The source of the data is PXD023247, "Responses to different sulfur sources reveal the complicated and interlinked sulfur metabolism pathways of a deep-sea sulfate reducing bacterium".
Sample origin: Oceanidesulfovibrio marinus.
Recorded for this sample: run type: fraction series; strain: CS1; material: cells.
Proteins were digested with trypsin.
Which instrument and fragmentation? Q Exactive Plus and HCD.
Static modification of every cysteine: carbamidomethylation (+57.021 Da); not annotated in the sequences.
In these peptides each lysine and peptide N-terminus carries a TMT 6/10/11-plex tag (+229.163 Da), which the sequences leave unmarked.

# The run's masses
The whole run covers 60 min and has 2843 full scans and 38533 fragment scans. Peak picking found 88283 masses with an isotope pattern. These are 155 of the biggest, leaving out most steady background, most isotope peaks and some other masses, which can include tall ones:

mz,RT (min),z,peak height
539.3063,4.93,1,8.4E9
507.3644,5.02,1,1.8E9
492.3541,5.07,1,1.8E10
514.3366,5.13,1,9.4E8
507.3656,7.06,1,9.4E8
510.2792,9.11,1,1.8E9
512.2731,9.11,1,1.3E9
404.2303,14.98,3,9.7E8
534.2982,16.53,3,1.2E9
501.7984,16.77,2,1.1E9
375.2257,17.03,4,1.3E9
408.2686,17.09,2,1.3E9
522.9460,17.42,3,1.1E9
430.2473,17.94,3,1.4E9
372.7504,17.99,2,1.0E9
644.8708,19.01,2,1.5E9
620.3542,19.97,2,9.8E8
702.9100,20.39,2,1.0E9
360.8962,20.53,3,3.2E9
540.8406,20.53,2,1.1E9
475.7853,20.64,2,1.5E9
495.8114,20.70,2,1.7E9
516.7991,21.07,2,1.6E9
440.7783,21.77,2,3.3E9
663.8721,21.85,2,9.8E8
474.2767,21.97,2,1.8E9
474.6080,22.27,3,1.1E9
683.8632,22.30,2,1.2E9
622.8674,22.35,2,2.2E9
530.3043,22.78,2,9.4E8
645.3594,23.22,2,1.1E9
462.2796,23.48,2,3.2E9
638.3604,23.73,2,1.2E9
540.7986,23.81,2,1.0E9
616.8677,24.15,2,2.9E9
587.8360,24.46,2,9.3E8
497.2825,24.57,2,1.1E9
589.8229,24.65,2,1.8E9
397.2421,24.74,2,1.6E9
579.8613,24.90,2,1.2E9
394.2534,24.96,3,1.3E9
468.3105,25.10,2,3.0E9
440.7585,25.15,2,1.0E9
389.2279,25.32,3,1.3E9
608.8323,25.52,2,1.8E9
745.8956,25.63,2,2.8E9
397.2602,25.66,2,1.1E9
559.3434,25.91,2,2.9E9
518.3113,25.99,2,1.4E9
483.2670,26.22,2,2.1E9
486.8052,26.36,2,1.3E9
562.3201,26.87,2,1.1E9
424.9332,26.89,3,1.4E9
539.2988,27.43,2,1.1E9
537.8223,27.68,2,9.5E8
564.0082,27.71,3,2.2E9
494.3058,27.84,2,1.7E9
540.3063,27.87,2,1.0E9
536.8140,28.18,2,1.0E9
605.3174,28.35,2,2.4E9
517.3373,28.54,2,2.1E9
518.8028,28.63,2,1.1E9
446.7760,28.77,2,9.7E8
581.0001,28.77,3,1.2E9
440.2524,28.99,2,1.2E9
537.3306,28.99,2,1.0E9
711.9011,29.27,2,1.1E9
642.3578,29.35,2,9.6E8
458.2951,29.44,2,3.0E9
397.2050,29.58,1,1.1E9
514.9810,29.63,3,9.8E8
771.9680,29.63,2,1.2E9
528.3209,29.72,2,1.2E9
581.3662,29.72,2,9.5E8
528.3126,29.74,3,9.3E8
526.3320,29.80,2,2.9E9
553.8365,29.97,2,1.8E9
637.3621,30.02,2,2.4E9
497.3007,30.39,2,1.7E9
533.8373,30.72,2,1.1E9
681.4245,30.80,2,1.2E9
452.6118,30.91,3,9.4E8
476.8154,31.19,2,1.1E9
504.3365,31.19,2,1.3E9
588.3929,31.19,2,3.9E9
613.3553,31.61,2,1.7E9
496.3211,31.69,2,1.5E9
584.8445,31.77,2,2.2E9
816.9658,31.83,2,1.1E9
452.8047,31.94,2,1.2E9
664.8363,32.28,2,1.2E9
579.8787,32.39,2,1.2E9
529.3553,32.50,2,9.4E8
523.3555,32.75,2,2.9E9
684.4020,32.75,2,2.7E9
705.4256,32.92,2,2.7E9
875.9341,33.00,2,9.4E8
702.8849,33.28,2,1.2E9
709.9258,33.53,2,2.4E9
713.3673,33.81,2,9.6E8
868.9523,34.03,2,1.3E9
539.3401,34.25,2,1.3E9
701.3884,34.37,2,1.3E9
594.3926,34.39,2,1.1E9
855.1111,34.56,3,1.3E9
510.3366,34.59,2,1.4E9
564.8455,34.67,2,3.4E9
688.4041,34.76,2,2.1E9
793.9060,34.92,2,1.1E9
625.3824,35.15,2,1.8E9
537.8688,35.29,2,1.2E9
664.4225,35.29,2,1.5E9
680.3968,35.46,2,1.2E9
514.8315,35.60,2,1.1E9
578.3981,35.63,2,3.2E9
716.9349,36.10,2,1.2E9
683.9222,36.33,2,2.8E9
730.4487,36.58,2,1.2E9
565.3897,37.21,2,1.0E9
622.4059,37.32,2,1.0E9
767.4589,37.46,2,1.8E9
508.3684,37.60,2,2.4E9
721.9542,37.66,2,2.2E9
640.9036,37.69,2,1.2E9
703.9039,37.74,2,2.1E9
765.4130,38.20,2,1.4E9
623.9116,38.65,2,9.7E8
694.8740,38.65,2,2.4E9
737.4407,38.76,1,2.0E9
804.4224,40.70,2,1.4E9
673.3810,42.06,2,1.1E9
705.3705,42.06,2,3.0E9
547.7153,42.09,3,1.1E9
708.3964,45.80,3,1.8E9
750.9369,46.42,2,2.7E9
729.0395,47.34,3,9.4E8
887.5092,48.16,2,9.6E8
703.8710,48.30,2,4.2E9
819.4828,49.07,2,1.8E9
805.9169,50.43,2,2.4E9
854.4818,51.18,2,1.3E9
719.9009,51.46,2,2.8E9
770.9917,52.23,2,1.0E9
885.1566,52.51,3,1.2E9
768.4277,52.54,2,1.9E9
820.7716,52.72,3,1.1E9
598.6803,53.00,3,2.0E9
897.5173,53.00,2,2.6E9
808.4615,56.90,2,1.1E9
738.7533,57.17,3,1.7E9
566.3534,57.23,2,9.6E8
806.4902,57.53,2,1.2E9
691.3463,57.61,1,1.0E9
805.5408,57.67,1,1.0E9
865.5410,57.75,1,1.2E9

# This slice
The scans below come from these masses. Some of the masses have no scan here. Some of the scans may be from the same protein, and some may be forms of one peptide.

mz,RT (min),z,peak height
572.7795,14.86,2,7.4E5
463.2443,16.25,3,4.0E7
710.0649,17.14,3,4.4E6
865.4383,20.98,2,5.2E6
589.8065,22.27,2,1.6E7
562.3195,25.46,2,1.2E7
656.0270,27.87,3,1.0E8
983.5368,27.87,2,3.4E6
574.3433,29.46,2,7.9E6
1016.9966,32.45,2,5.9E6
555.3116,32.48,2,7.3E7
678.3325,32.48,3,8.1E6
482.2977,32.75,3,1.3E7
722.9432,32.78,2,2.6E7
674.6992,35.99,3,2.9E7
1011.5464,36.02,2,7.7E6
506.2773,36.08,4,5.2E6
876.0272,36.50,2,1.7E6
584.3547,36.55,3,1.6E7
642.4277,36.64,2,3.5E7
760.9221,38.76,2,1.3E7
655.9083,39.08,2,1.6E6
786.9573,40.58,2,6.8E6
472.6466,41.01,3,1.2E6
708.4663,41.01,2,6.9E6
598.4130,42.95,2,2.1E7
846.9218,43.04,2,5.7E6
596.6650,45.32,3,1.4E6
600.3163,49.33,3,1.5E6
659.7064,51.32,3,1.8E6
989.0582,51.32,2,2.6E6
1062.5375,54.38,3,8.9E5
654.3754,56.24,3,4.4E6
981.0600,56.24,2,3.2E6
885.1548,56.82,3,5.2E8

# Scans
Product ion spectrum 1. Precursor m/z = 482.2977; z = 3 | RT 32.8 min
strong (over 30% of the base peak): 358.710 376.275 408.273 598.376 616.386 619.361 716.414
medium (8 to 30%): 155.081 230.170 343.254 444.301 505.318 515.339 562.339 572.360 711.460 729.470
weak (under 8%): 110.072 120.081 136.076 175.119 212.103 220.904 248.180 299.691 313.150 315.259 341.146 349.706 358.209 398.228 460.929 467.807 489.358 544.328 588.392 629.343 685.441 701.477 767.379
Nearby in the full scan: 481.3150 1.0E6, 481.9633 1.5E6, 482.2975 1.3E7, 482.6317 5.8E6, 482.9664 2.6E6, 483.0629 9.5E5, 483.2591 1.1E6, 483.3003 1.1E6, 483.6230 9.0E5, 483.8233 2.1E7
Candidate sequences:
1) ITATLPGGEK | 99%
Source protein: Aminopeptidase (DQK91_10095, A0A6P1ZL25)
Assignments: 155.081 is internal-PG, 212.103 is internal-PGG, 230.170 is cleaved tag, 315.259 is a1, 341.146 is internal-PGGE, 343.254 is b1, 349.706 is y5-H2O++, 358.710 is y5++, 376.275 is y1, 444.301 is b2, 505.318 is y2, 515.339 is b3, 544.328 is y3-H2O, 562.339 is y3, 588.392 is a4, 598.376 is b4-H2O, 616.386 is b4, 619.361 is y4, 701.477 is a5, 711.460 is b5-H2O, 716.414 is y5, 729.470 is b5

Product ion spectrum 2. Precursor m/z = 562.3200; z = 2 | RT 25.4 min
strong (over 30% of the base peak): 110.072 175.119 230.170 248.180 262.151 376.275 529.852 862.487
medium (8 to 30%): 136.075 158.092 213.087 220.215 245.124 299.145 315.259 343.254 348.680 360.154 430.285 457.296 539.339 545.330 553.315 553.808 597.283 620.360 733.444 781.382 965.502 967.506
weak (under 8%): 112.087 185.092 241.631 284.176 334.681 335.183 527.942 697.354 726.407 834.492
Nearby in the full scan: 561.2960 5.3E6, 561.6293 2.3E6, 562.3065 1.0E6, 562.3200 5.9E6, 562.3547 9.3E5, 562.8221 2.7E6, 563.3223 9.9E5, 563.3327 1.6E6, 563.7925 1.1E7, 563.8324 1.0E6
Candidate sequences:
1) INYIESR | 99%
Source protein: Transcription elongation factor GreA (greA, A0A6P1ZF52)
Assignments: 112.087 is immonium R-NH3, 136.075 is immonium Y, 158.092 is y1-NH3, 175.119 is y1, 230.170 is cleaved tag, 245.124 is y2-NH3, 262.151 is y2, 315.259 is a1, 343.254 is b1, 457.296 is b2, 553.315 is precursor-H2O++, 553.808 is precursor-NH3++, 620.360 is b3, 733.444 is b4, 781.382 is y6, 834.492 is a5, 862.487 is b5

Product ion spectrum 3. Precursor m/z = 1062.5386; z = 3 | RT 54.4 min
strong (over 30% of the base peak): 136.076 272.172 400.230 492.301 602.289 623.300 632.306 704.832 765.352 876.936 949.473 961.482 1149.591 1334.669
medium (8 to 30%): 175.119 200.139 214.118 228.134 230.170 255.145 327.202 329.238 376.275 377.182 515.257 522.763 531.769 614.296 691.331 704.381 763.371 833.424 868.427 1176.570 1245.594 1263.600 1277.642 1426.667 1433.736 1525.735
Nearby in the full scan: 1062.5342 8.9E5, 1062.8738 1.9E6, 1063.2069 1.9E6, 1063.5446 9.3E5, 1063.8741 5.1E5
Candidate sequences:
1) VYPDEQTNSYVNLVGQSLALYSDQPR | 99%
Source protein: Peptidase M48 (E8L03_08090, A0ABX6NH11)
Assignments: 136.076 is immonium Y, 175.119 is y1, 200.139 is internal-NL-CO, 214.118 is internal-VN, 228.134 is internal-NL, 230.170 is cleaved tag, 255.145 is y2-NH3, 272.172 is y2, 327.202 is internal-VNL, 329.238 is b1, 377.182 is internal-YVN, 400.230 is y3, 492.301 is b2, 515.257 is y4, 602.289 is y5, 704.381 is b4, 765.352 is y6, 833.424 is b5, 949.473 is y8, 961.482 is b6, 1149.591 is y10, 1176.570 is b8, 1245.594 is b9-H2O, 1263.600 is b9, 1277.642 is y11, 1334.669 is y12, 1426.667 is b10, 1433.736 is y13, 1525.735 is b11

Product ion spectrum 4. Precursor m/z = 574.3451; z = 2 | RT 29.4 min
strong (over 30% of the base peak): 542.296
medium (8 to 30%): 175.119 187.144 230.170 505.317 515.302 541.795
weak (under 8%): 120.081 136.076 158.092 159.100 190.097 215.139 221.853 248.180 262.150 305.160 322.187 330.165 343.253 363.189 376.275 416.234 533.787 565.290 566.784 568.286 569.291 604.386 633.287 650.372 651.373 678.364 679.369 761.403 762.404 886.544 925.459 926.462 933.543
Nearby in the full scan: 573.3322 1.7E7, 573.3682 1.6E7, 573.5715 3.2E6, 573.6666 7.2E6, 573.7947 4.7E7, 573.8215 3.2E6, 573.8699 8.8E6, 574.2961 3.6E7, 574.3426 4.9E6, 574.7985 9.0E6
Candidate sequences:
1) ILTTVESR | 35%
2) anything else | 65%
Source protein: Mechanosensitive ion channel family protein (E8L03_19340, A0ABX6NMJ6), if the peptide is right
Assignments: 158.092 is y1-NH3, 175.119 is y1, 230.170 is cleaved tag, 262.150 is y2, 343.253 is b1, 886.544 is b6

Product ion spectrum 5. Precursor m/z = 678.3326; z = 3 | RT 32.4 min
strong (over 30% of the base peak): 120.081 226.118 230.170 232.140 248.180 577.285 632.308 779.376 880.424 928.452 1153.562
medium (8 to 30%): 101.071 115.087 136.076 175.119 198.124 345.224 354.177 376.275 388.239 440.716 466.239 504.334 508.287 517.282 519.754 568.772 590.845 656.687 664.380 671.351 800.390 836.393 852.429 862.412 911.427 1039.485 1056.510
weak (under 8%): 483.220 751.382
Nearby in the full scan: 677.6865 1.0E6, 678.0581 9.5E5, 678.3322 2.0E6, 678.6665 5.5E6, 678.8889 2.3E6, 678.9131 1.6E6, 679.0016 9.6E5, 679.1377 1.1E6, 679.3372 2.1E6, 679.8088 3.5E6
Candidate sequences:
1) SAEDFTPQQEYYIGR | 99%
Source protein: Peptidase M48 (E8L03_08090, A0ABX6NH11)
Assignments: 101.071 is immonium Q, 120.081 is immonium F, 136.076 is immonium Y, 175.119 is y1, 198.124 is internal-PQ-CO, 226.118 is internal-PQ, 230.170 is cleaved tag, 232.140 is y2, 345.224 is y3, 354.177 is internal-PQQ, 388.239 is b2, 483.220 is internal-PQQE, 508.287 is y4, 517.282 is b3, 519.754 is y8-H2O++, 568.772 is y9-NH3++, 577.285 is y9++, 632.308 is b4, 671.351 is y5, 751.382 is a5, 779.376 is b5, 800.390 is y6, 852.429 is a6, 862.412 is b6-H2O, 880.424 is b6, 911.427 is y7-NH3, 928.452 is y7, 1039.485 is y8-NH3, 1056.510 is y8, 1153.562 is y9

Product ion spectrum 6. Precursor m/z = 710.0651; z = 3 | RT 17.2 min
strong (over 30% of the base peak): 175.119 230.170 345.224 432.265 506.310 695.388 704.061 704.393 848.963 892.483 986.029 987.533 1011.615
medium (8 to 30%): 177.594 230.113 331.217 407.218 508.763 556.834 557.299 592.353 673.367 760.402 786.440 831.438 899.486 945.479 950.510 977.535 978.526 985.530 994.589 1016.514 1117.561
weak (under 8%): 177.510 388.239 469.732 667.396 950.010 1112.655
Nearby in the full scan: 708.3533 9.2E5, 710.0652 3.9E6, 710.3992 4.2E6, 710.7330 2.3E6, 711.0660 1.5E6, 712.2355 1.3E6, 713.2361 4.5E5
Candidate sequences:
1) TTPSGSANATPKPDVAR | 99%
Source protein: SPOR domain-containing protein (E8L03_08835, A0ABX6NEJ6)
Assignments: 175.119 is y1, 230.170 is cleaved tag, 331.217 is b1, 345.224 is y3, 432.265 is b2, 506.310 is y7++, 556.834 is y8++, 557.299 is y5, 592.353 is y9++, 667.396 is internal-PKPD, 673.367 is b5, 704.061 is precursor-H2O+++, 704.393 is precursor-NH3+++, 760.402 is b6, 786.440 is b12++, 831.438 is b7, 848.963 is y15++, 892.483 is b14++, 899.486 is y16++, 945.479 is b8, 977.535 is b16++, 994.589 is y7-NH3, 1011.615 is y7, 1016.514 is b9, 1112.655 is y8, 1117.561 is b10

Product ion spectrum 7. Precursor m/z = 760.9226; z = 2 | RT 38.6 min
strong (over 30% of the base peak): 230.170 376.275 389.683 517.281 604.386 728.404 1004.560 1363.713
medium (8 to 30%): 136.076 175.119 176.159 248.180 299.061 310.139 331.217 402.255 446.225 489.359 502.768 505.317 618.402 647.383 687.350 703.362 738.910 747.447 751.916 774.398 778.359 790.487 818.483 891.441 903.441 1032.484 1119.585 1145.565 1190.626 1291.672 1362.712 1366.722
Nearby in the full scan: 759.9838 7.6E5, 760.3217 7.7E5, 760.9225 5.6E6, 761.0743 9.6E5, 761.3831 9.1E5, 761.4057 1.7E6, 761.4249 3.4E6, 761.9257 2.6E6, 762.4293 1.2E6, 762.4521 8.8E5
Candidate sequences:
1) TADWAEELK | 99%
Source protein: Mechanosensitive ion channel family protein (E8L03_19340, A0ABX6NMJ6)
Assignments: 230.170 is cleaved tag, 331.217 is b1, 376.275 is y1, 402.255 is b2, 489.359 is y2, 517.281 is b3, 618.402 is y3, 703.362 is b4, 747.447 is y4, 751.916 is precursor-H2O++, 774.398 is b5, 818.483 is y5, 903.441 is b6, 1004.560 is y6, 1032.484 is b7, 1119.585 is y7, 1145.565 is b8, 1190.626 is y8
Further peaks fit a co-eluting peptide: EGSQM[+15.9949]LIVSDDASVVEK, charge 3, m/z 761.07; its peaks: 505.317 is y2, 604.386 is y3, 778.359 is b5, 790.487 is y5, 891.441 is b6

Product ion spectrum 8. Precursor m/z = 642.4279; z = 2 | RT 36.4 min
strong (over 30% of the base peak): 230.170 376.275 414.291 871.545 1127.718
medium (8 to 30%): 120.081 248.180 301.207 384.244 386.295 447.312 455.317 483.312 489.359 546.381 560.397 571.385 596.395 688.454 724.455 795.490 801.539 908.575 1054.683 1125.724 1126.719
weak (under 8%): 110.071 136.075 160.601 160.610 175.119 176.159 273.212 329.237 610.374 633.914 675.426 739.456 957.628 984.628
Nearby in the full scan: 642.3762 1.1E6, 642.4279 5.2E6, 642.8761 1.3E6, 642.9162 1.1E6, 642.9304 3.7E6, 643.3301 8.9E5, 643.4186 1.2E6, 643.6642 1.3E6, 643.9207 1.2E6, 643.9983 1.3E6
Candidate sequences:
1) PGVIQAIK | 99%
Source protein: Transcription elongation factor GreA (greA, A0A6P1ZF52)
Assignments: 230.170 is cleaved tag, 376.275 is y1, 384.244 is b2, 455.317 is a3, 483.312 is b3, 489.359 is y2, 560.397 is y3, 596.395 is b4, 633.914 is precursor-NH3++, 688.454 is y4, 724.455 is b5, 795.490 is b6, 801.539 is y5, 908.575 is b7, 957.628 is y7

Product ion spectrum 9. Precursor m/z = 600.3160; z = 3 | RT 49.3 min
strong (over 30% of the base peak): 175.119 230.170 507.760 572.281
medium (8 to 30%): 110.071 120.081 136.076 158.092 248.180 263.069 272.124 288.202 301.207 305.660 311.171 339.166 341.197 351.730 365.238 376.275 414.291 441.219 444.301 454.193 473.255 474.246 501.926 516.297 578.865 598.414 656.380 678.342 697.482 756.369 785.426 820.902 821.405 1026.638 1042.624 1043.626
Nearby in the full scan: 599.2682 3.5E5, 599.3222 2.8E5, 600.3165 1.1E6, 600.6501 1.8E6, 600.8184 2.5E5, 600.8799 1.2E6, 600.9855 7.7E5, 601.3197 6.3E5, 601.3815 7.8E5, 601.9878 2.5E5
Candidate sequences: unassigned

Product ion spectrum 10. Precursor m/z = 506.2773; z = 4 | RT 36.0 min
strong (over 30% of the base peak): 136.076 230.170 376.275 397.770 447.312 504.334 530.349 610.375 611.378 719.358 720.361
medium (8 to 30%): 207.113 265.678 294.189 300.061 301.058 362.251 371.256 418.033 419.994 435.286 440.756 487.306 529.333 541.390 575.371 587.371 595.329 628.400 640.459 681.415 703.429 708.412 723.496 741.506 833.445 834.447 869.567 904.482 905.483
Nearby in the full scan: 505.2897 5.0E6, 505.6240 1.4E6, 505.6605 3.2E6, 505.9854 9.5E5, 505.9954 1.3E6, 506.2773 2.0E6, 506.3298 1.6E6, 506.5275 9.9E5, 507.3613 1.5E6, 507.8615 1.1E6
Candidate sequences:
1) TYTLLGPDESEPNK | 90%
Source protein: Transcription elongation factor GreA (greA, A0A6P1ZF52)
Assignments: 136.076 is immonium Y, 230.170 is cleaved tag, 294.189 is y3++, 376.275 is y1, 587.371 is y3, 595.329 is b3, 708.412 is b4

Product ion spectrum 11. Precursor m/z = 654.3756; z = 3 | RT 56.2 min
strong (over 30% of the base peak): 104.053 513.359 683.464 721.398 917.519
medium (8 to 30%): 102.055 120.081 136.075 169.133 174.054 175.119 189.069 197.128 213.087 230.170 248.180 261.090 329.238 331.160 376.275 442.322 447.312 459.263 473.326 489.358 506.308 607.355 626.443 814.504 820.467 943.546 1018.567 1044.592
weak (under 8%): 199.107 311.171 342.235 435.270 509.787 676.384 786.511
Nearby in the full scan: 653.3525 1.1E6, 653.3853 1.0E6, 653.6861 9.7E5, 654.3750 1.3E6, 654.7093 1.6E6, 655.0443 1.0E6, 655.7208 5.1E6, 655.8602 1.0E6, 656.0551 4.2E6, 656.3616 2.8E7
Candidate sequences:
1) VLALGMETPVNTAIFR | 99%
Source protein: precorrin-2 dehydrogenase (E8L03_04210, A0ABX6NC53)
Assignments: 102.055 is immonium E, 104.053 is immonium M, 120.081 is immonium F, 169.133 is internal-PV-CO, 175.119 is y1, 189.069 is internal-GM, 197.128 is internal-PV, 199.107 is internal-TP, 230.170 is cleaved tag, 261.090 is internal-ME, 311.171 is internal-PVN, 329.238 is b1, 435.270 is y3, 442.322 is b2, 459.263 is y8++, 506.308 is y4, 509.787 is y9++, 513.359 is b3, 607.355 is y5, 626.443 is b4, 683.464 is b5, 721.398 is y6, 786.511 is a6, 814.504 is b6, 820.467 is y7, 917.519 is y8, 943.546 is b7, 1018.567 is y9, 1044.592 is b8

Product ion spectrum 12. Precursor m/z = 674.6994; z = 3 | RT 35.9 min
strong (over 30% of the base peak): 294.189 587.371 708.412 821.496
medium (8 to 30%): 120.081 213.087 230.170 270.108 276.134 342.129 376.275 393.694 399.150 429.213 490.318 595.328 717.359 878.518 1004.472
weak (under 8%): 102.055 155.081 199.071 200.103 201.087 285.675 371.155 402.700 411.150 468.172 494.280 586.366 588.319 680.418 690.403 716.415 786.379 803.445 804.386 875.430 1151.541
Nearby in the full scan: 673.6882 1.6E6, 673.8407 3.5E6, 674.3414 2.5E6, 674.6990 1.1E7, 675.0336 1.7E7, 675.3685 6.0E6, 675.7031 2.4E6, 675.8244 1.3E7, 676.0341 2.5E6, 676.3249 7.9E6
Same neutral mass as scan 10, in a different charge state and at about the same time. Recurring here: that scan's b3, b4, y1, y3 and y3++.
Candidate sequences:
1) TYTLLGPDESEPNK | 99%
Source protein: Transcription elongation factor GreA (greA, A0A6P1ZF52)
Assignments: 102.055 is immonium E, 155.081 is internal-GP, 213.087 is internal-PD, 230.170 is cleaved tag, 270.108 is internal-GPD, 285.675 is y3-NH3++, 294.189 is y3++, 342.129 is internal-PDE, 376.275 is y1, 399.150 is internal-GPDE, 490.318 is y2, 494.280 is b2, 587.371 is y3, 595.328 is b3, 680.418 is a4, 690.403 is b4-H2O, 708.412 is b4, 716.415 is y4, 803.445 is y5, 821.496 is b5, 878.518 is b6

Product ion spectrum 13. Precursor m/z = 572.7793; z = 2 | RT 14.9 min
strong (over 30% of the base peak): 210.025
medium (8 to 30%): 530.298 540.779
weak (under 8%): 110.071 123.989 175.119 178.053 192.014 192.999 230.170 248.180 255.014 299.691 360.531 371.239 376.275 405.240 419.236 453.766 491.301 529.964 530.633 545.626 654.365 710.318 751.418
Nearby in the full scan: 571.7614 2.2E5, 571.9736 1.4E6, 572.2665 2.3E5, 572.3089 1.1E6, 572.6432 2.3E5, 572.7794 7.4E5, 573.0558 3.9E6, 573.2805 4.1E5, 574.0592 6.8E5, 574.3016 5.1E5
Candidate sequences:
1) SYDDIM[+15.9949]R | 50%
2) anything else | 50%
Source protein: Mechanosensitive ion channel family protein (E8L03_19340, A0ABX6NMJ6), if the peptide is right
Assignments: 175.119 is y1, 230.170 is cleaved tag, 371.239 is y3-CH4SO, 540.779 is precursor-CH4SO++, 710.318 is b4

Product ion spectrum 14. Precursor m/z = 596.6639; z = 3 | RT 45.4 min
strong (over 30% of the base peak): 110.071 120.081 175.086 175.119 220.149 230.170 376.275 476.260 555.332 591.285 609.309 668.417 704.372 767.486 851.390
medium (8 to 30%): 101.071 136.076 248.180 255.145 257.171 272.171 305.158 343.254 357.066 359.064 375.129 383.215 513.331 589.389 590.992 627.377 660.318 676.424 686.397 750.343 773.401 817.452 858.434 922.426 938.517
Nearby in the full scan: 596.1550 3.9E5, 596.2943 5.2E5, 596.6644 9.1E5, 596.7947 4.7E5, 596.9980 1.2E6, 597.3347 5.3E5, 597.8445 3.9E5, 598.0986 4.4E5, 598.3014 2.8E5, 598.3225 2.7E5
Candidate sequences:
1) FLVSFDQIPEHAR | 50%
2) anything else | 50%
Source protein: peptidoglycan glycosyltransferase (E8L03_15600, A0ABX6NKW2), if the peptide is right
Assignments: 101.071 is immonium Q, 110.071 is immonium H, 120.081 is immonium F, 175.119 is y1, 230.170 is cleaved tag, 305.158 is y5++, 383.215 is y3, 589.389 is b3, 591.285 is y10-H2O++, 609.309 is y5, 676.424 is b4, 938.517 is b6

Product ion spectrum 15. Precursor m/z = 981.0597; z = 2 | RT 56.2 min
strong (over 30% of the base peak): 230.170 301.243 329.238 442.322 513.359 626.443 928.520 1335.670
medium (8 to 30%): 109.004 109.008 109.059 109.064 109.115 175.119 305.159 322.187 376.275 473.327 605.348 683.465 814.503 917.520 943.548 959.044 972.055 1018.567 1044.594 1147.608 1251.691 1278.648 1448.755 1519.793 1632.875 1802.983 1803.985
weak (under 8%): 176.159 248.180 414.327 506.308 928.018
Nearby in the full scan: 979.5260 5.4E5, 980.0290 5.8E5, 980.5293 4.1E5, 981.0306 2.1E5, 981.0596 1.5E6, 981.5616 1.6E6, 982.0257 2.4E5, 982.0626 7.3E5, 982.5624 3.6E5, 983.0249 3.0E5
Same neutral mass as scan 11, at another charge and at about the same time. Recurring here: scan 11's b5, b6, b7, b8, y1, y4, y8 and y9.
Candidate sequences:
1) VLALGMETPVNTAIFR | 99%
Source protein: precorrin-2 dehydrogenase (E8L03_04210, A0ABX6NC53)
Assignments: 175.119 is y1, 230.170 is cleaved tag, 301.243 is a1, 305.159 is y2-NH3, 322.187 is y2, 329.238 is b1, 414.327 is a2, 442.322 is b2, 506.308 is y4, 513.359 is b3, 626.443 is b4, 683.465 is b5, 814.503 is b6, 917.520 is y8, 943.548 is b7, 972.055 is precursor-H2O++, 1018.567 is y9, 1044.594 is b8, 1147.608 is y10, 1278.648 is y11, 1335.670 is y12, 1448.755 is y13, 1519.793 is y14, 1632.875 is y15

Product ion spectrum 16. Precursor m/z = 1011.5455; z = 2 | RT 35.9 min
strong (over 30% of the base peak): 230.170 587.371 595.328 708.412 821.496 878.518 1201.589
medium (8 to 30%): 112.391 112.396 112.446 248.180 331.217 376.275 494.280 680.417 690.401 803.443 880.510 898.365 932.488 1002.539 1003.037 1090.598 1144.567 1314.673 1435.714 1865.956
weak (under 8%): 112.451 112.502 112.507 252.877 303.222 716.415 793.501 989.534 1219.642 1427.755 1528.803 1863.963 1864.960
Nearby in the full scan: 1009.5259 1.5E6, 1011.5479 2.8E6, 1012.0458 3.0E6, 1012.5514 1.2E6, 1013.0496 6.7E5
Same neutral mass as scan 12, in a different charge state and at about the same time. The peaks in common include scan 12's b3, b4, b5, b6, y1, y3, y4 and y5.
Candidate sequences:
1) TYTLLGPDESEPNK | 99%
Source protein: Transcription elongation factor GreA (greA, A0A6P1ZF52)
Assignments: 230.170 is cleaved tag, 303.222 is a1, 331.217 is b1, 376.275 is y1, 494.280 is b2, 587.371 is y3, 595.328 is b3, 680.417 is a4, 690.401 is b4-H2O, 708.412 is b4, 716.415 is y4, 793.501 is a5, 803.443 is y5, 821.496 is b5, 878.518 is b6, 932.488 is y6, 1002.539 is precursor-H2O++, 1003.037 is precursor-NH3++, 1090.598 is b8, 1144.567 is y8, 1201.589 is y9, 1219.642 is b9, 1314.673 is y10, 1427.755 is y11, 1435.714 is b11, 1528.803 is y12

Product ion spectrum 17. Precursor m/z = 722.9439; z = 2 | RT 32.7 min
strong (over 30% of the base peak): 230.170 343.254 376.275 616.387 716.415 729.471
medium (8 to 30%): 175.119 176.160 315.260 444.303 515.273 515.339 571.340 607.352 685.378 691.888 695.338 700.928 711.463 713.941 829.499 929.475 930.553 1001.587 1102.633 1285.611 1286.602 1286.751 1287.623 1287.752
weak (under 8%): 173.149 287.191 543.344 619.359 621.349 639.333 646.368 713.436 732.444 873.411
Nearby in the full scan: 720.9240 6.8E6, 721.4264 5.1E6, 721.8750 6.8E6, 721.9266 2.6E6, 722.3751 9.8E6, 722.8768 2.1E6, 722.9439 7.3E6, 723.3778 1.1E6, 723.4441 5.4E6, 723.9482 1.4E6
The same neutral mass as scan 1, at another charge and at about the same time. The peaks in common include scan 1's b1, b2, b3, b4, b5, y1, y4 and y5.
Candidate sequences:
1) ITATLPGGEK | 99%
Source protein: Aminopeptidase (DQK91_10095, A0A6P1ZL25)
Assignments: 230.170 is cleaved tag, 315.260 is a1, 343.254 is b1, 376.275 is y1, 444.303 is b2, 515.339 is b3, 616.387 is b4, 619.359 is y4, 711.463 is b5-H2O, 713.941 is precursor-H2O++, 716.415 is y5, 729.471 is b5, 829.499 is y6, 930.553 is y7, 1001.587 is y8, 1102.633 is y9

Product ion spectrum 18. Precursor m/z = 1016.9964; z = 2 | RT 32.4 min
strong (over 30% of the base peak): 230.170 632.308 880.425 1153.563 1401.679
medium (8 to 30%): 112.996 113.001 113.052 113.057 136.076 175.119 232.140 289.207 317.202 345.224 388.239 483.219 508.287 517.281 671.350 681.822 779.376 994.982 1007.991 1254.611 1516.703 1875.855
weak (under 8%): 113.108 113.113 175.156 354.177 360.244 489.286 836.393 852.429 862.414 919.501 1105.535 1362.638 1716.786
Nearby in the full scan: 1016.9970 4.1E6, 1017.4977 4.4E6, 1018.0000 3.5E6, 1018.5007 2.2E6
Same neutral mass as scan 5, in a different charge state and at about the same time. Shared peaks include scan 5's b5, b6, y1, y2, y3, y4, y5 and y9.
Candidate sequences:
1) SAEDFTPQQEYYIGR | 99%
Source protein: Peptidase M48 (E8L03_08090, A0ABX6NH11)
Assignments: 136.076 is immonium Y, 175.119 is y1, 230.170 is cleaved tag, 232.140 is y2, 289.207 is a1, 317.202 is b1, 345.224 is y3, 354.177 is internal-PQQ, 360.244 is a2, 388.239 is b2, 483.219 is internal-PQQE, 489.286 is a3, 508.287 is y4, 517.281 is b3, 632.308 is b4, 671.350 is y5, 779.376 is b5, 852.429 is a6, 862.414 is b6-H2O, 880.425 is b6, 1007.991 is precursor-H2O++, 1105.535 is b8, 1153.563 is y9, 1254.611 is y10, 1362.638 is b10, 1401.679 is y11, 1516.703 is y12, 1716.786 is y14

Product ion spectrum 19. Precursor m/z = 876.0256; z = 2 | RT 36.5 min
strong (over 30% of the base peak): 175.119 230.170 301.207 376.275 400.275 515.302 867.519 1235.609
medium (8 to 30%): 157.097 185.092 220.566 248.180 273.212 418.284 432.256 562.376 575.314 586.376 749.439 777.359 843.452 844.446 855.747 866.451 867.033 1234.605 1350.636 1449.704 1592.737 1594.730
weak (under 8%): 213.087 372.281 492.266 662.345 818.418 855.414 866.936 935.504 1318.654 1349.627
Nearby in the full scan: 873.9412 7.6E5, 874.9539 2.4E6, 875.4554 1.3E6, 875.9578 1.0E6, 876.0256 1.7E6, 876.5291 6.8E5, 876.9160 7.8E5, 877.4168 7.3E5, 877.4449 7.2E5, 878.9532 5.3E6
Candidate sequences:
1) GRVEYEILSVK | 55%
2) anything else | 45%
Source protein: Transcription elongation factor GreA (greA, A0A6P1ZF52), if the peptide is right
Assignments: 230.170 is cleaved tag, 376.275 is y1, 562.376 is y3, 867.033 is precursor-H2O++, 867.519 is precursor-NH3++

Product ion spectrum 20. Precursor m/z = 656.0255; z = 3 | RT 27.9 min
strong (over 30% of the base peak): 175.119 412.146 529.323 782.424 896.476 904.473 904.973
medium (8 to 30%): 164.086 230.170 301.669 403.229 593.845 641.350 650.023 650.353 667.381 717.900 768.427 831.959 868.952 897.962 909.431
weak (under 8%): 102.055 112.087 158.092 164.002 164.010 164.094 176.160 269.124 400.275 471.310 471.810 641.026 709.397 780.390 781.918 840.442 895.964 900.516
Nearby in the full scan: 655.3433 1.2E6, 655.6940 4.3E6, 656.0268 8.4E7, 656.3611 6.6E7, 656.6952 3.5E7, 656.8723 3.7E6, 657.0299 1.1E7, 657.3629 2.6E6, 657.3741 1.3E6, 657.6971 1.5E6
Candidate sequences:
1) GLANKDEFTEVER | 99%
Source protein: Uncharacterized protein (E8L03_05335, A0ABX6NDR9)
Assignments: 102.055 is immonium E, 112.087 is immonium R-NH3, 158.092 is y1-NH3, 175.119 is y1, 230.170 is cleaved tag, 400.275 is b2, 403.229 is y3, 471.310 is b3, 471.810 is b5++, 529.323 is b6++, 593.845 is b7++, 650.023 is precursor-H2O+++, 650.353 is precursor-NH3+++, 667.381 is b8++, 717.900 is b9++, 780.390 is y6, 782.424 is b10++, 831.959 is b11++, 840.442 is y12++, 896.476 is b12++, 909.431 is y7

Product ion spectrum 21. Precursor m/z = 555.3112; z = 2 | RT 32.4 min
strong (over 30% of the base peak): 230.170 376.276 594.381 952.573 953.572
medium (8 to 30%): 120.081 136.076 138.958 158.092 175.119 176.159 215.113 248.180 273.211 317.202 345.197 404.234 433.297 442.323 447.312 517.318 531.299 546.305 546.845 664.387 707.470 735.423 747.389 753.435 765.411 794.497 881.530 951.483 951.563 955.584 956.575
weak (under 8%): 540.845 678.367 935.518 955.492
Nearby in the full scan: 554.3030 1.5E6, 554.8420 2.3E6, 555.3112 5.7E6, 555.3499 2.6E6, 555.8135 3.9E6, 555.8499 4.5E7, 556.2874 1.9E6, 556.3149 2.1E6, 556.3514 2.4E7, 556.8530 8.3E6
Candidate sequences:
1) DVSFSLGR | 99%
Source protein: ABC transporter ATP-binding protein (DQK91_19540, A0A6P1ZCY3)
Assignments: 120.081 is immonium F, 158.092 is y1-NH3, 175.119 is y1, 215.113 is y2-NH3, 230.170 is cleaved tag, 317.202 is a1, 345.197 is b1, 531.299 is b3, 546.305 is precursor-H2O++, 678.367 is b4, 747.389 is b5-H2O, 765.411 is b5, 935.518 is b7

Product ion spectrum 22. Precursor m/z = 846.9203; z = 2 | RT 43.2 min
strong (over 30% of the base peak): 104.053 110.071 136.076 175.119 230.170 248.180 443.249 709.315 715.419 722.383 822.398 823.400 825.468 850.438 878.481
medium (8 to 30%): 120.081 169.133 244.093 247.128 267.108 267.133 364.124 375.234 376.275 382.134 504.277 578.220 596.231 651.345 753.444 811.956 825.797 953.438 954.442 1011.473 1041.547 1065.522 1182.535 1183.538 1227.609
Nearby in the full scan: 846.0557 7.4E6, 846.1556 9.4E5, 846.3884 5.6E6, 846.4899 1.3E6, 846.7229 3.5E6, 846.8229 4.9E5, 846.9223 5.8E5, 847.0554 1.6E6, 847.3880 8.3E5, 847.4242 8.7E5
Candidate sequences:
1) TVEGVYYADQATF | 80%
2) anything else | 20%
Source protein: Aminopeptidase (DQK91_10095, A0A6P1ZL25), if the peptide is right
Assignments: 120.081 is immonium F, 136.076 is immonium Y, 230.170 is cleaved tag, 267.133 is y2, 715.419 is b5, 878.481 is b6, 1041.547 is b7, 1227.609 is b9

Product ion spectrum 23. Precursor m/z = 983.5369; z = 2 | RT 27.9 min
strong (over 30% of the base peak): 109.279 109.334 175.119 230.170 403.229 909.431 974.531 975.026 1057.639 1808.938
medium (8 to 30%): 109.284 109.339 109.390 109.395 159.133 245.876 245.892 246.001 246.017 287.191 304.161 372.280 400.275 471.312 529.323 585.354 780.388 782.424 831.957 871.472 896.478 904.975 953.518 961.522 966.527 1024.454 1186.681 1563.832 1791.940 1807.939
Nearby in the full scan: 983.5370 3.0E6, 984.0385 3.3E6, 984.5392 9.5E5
The same neutral mass as scan 20, in a different charge state and at about the same time. The peaks in common include scan 20's b6++, b10++, b11++, b12++, y1, y3, y6 and y7.
Candidate sequences:
1) GLANKDEFTEVER | 99%
Source protein: Uncharacterized protein (E8L03_05335, A0ABX6NDR9)
Assignments: 175.119 is y1, 230.170 is cleaved tag, 287.191 is b1, 304.161 is y2, 372.280 is a2, 400.275 is b2, 403.229 is y3, 471.312 is b3, 529.323 is b6++, 585.354 is b4, 780.388 is y6, 782.424 is b10++, 831.957 is b11++, 896.478 is b12++, 909.431 is y7, 974.531 is precursor-H2O++, 975.026 is precursor-NH3++, 1024.454 is y8, 1057.639 is b6, 1186.681 is b7, 1563.832 is b10, 1791.940 is b12

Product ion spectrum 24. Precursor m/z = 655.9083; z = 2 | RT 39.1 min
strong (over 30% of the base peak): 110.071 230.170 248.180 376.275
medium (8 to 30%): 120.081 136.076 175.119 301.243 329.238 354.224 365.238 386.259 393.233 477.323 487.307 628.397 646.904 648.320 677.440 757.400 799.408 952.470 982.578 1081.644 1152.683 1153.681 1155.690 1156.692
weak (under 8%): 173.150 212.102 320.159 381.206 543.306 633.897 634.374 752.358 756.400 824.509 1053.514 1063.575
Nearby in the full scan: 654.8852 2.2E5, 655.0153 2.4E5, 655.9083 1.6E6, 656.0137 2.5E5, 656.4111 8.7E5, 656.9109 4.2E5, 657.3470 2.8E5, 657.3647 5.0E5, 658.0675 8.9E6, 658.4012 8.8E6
Candidate sequences: unidentified

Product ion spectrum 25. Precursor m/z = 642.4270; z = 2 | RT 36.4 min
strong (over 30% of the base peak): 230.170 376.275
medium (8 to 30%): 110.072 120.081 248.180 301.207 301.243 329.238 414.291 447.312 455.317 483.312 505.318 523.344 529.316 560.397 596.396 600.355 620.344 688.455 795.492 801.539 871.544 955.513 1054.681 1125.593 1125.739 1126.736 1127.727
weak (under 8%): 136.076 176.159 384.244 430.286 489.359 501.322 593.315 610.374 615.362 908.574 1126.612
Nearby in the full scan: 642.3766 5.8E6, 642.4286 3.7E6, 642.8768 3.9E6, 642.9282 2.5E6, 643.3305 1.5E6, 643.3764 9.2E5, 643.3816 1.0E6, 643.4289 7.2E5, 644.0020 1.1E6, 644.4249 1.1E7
Same precursor as scan 8 and at about the same time. Shared peaks include scan 8's b4, b6, b7, y1, y2, y3, y4 and y5.
Candidate sequences:
1) PGVIQAIK | 99%
Source protein: Transcription elongation factor GreA (greA, A0A6P1ZF52)
Assignments: 230.170 is cleaved tag, 376.275 is y1, 384.244 is b2, 455.317 is a3, 483.312 is b3, 489.359 is y2, 560.397 is y3, 596.396 is b4, 688.455 is y4, 795.492 is b6, 801.539 is y5, 908.574 is b7

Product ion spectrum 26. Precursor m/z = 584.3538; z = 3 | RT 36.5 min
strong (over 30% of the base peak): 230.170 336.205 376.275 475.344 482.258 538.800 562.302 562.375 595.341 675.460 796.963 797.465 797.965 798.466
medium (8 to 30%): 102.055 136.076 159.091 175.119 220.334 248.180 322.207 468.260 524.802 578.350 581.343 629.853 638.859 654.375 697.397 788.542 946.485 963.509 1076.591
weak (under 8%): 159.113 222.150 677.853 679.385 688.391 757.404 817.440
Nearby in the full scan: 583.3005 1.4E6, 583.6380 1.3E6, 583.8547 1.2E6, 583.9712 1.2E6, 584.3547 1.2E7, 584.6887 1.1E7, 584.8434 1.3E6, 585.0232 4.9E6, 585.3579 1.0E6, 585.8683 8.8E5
Candidate sequences:
1) GRVEYEILSVK | 99%
Source protein: Transcription elongation factor GreA (greA, A0A6P1ZF52)
Assignments: 102.055 is immonium E, 136.076 is immonium Y, 222.150 is b2++, 230.170 is cleaved tag, 336.205 is b4++, 376.275 is y1, 475.344 is y2, 482.258 is b6++, 538.800 is b7++, 562.375 is y3, 578.350 is precursor-H2O+++, 595.341 is b8++, 629.853 is b9-H2O++, 638.859 is b9++, 654.375 is b4-NH3, 675.460 is y4, 679.385 is b10-H2O++, 688.391 is b10++, 788.542 is y5, 817.440 is b5-NH3, 946.485 is b6-NH3, 963.509 is b6, 1076.591 is b7

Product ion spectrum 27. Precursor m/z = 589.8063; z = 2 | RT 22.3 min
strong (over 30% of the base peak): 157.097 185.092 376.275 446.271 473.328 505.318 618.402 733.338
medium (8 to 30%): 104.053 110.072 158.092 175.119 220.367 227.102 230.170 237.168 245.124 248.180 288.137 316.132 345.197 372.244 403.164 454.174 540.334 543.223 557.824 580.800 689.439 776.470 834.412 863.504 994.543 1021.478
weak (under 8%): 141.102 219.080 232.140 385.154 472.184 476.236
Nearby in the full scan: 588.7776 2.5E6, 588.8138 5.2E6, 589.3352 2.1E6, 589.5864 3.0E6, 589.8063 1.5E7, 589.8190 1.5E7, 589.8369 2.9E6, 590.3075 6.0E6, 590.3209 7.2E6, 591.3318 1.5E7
Candidate sequences:
1) DMAADLASR | 99%
Source protein: SPOR domain-containing protein (E8L03_08835, A0ABX6NEJ6)
Assignments: 104.053 is immonium M, 158.092 is y1-NH3, 175.119 is y1, 230.170 is cleaved tag, 245.124 is y2-NH3, 345.197 is b1, 446.271 is y4, 476.236 is b2, 580.800 is precursor-H2O++, 733.338 is b5, 834.412 is y8

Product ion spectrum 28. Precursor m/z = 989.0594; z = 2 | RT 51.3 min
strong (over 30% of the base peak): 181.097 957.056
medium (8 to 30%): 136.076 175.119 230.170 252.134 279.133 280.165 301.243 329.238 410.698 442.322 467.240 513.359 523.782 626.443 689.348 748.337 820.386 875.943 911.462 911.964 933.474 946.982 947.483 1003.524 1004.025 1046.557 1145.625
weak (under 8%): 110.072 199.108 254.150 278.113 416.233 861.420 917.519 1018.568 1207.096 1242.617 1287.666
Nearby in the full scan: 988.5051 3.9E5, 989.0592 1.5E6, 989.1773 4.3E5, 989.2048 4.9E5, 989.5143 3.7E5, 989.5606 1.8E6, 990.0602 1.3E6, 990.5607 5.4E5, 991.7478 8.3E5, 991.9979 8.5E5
Compared with scan 11, the neutral mass is about 16.00 Da heavier. Shared peaks include that scan's b1, b2, b3, b4, y1, y8 and y9.
Candidate sequences:
1) VLALGM[+15.9949]ETPVNTAIFR | 90%
Source protein: precorrin-2 dehydrogenase (E8L03_04210, A0ABX6NC53)
Assignments: 175.119 is y1, 230.170 is cleaved tag, 301.243 is a1, 329.238 is b1, 442.322 is b2, 513.359 is b3, 626.443 is b4, 917.519 is y8, 957.056 is precursor-CH4SO++, 1018.568 is y9, 1287.666 is y12-CH4SO

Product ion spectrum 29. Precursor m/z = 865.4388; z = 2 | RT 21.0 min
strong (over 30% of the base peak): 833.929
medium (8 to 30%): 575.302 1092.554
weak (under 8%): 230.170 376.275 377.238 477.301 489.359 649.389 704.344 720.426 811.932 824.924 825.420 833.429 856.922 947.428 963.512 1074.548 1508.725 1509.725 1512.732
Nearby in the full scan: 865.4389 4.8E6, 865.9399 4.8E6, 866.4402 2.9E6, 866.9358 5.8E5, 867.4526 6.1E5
Candidate sequences: no confident match

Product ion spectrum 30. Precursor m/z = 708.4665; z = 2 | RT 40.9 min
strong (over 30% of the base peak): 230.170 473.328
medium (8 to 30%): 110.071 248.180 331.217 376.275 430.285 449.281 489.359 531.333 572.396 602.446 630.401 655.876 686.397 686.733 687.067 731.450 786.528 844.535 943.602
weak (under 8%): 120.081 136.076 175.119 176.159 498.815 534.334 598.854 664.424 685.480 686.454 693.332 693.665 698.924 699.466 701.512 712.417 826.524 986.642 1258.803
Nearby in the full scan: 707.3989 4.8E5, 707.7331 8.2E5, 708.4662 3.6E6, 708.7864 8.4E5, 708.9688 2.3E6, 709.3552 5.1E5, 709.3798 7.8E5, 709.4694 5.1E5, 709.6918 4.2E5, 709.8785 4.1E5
Candidate sequences:
1) TVTVTLVPK | 99%
Source protein: YbbR-like domain-containing protein (E8L03_06285, A0ABX6NE08)
Assignments: 230.170 is cleaved tag, 331.217 is b1, 376.275 is y1, 430.285 is b2, 473.328 is y2, 531.333 is b3, 572.396 is y3, 630.401 is b4, 685.480 is y4, 731.450 is b5, 786.528 is y5, 826.524 is b6-H2O, 844.535 is b6, 943.602 is b7, 986.642 is y7

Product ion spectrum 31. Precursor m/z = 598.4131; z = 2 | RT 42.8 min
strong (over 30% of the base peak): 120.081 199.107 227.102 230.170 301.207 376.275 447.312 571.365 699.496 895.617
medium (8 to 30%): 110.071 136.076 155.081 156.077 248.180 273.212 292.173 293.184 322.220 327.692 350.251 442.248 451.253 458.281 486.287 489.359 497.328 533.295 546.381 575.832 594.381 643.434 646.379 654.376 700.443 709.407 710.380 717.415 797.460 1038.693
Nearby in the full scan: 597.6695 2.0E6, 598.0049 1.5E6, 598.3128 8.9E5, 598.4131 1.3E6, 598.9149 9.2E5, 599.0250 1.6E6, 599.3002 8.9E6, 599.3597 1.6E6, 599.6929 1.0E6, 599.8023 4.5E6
Candidate sequences:
1) APVPLLK | 98%
Source protein: YbbR-like domain-containing protein (E8L03_06285, A0ABX6NE08)
Assignments: 230.170 is cleaved tag, 273.212 is a1, 301.207 is b1, 350.251 is y4++, 376.275 is y1, 489.359 is y2, 497.328 is b3, 594.381 is b4, 699.496 is y4, 895.617 is y6

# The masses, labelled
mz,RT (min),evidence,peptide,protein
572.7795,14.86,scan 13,SYDDIM[+15.9949]R (only a guess),"Mechanosensitive ion channel family protein (A0ABX6NMJ6), if the peptide is right"
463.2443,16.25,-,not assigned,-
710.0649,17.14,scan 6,TTPSGSANATPKPDVAR,SPOR domain-containing protein (A0ABX6NEJ6)
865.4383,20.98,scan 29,not assigned,-
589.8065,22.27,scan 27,DMAADLASR,SPOR domain-containing protein (A0ABX6NEJ6)
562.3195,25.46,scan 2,INYIESR,greA
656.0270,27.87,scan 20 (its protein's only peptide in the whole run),GLANKDEFTEVER,Uncharacterized protein (A0ABX6NDR9) (rests on one peptide)
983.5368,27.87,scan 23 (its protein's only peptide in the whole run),GLANKDEFTEVER,Uncharacterized protein (A0ABX6NDR9) (rests on one peptide)
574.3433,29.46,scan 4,ILTTVESR (only a guess),"Mechanosensitive ion channel family protein (A0ABX6NMJ6), if the peptide is right"
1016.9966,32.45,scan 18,SAEDFTPQQEYYIGR,Peptidase M48 (A0ABX6NH11)
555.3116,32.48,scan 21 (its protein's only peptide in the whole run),DVSFSLGR,ABC transporter ATP-binding protein (A0A6P1ZCY3) (rests on one peptide)
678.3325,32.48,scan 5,SAEDFTPQQEYYIGR,Peptidase M48 (A0ABX6NH11)
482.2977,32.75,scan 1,ITATLPGGEK,Aminopeptidase (A0A6P1ZL25)
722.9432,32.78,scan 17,ITATLPGGEK,Aminopeptidase (A0A6P1ZL25)
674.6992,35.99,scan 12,TYTLLGPDESEPNK,greA
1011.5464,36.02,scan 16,TYTLLGPDESEPNK,greA
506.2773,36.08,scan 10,TYTLLGPDESEPNK,greA
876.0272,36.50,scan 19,GRVEYEILSVK (uncertain),"greA, if the peptide is right"
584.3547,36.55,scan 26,GRVEYEILSVK,greA
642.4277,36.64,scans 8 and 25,PGVIQAIK,greA
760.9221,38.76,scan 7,TADWAEELK,Mechanosensitive ion channel family protein (A0ABX6NMJ6)
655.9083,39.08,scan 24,not assigned,-
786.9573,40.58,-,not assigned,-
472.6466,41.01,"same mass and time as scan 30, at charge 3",TVTVTLVPK,YbbR-like domain-containing protein (A0ABX6NE08)
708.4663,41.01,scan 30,TVTVTLVPK,YbbR-like domain-containing protein (A0ABX6NE08)
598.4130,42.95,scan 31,APVPLLK,YbbR-like domain-containing protein (A0ABX6NE08)
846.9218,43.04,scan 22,TVEGVYYADQATF (uncertain),"Aminopeptidase (A0A6P1ZL25), if the peptide is right"
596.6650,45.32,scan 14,FLVSFDQIPEHAR (only a guess),"peptidoglycan glycosyltransferase (A0ABX6NKW2), if the peptide is right"
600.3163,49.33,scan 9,not assigned,-
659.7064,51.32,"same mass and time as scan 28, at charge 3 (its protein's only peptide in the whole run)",VLALGM[+15.9949]ETPVNTAIFR,precorrin-2 dehydrogenase (A0ABX6NC53) (rests on one peptide)
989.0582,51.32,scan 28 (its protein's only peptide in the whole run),VLALGM[+15.9949]ETPVNTAIFR,precorrin-2 dehydrogenase (A0ABX6NC53) (rests on one peptide)
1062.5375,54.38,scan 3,VYPDEQTNSYVNLVGQSLALYSDQPR,Peptidase M48 (A0ABX6NH11)
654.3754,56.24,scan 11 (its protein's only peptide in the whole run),VLALGMETPVNTAIFR,precorrin-2 dehydrogenase (A0ABX6NC53) (rests on one peptide)
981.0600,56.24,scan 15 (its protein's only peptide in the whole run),VLALGMETPVNTAIFR,precorrin-2 dehydrogenase (A0ABX6NC53) (rests on one peptide)
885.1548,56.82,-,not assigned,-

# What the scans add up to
- Scans 2, 8, 10, 12, 16, 25 and 26: 4 peptides of Transcription elongation factor GreA (greA, A0A6P1ZF52). These scans cover residues 26-33, 61-67, 102-115 and 144-154 of its 161 residues. Scan 19 may belong here too.
- Scans 3, 5 and 18: 2 peptides of Peptidase M48 (E8L03_08090, A0ABX6NH11). These scans cover residues 56-70 and 82-107 of its 301 residues.
- Scans 6 and 27: 2 peptides of SPOR domain-containing protein (E8L03_08835, A0ABX6NEJ6). These scans cover residues 92-100 and 310-326 of its 360 residues.
- Scans 30 and 31: 2 peptides of YbbR-like domain-containing protein (E8L03_06285, A0ABX6NE08). These scans cover residues 243-249 and 293-301 of its 323 residues.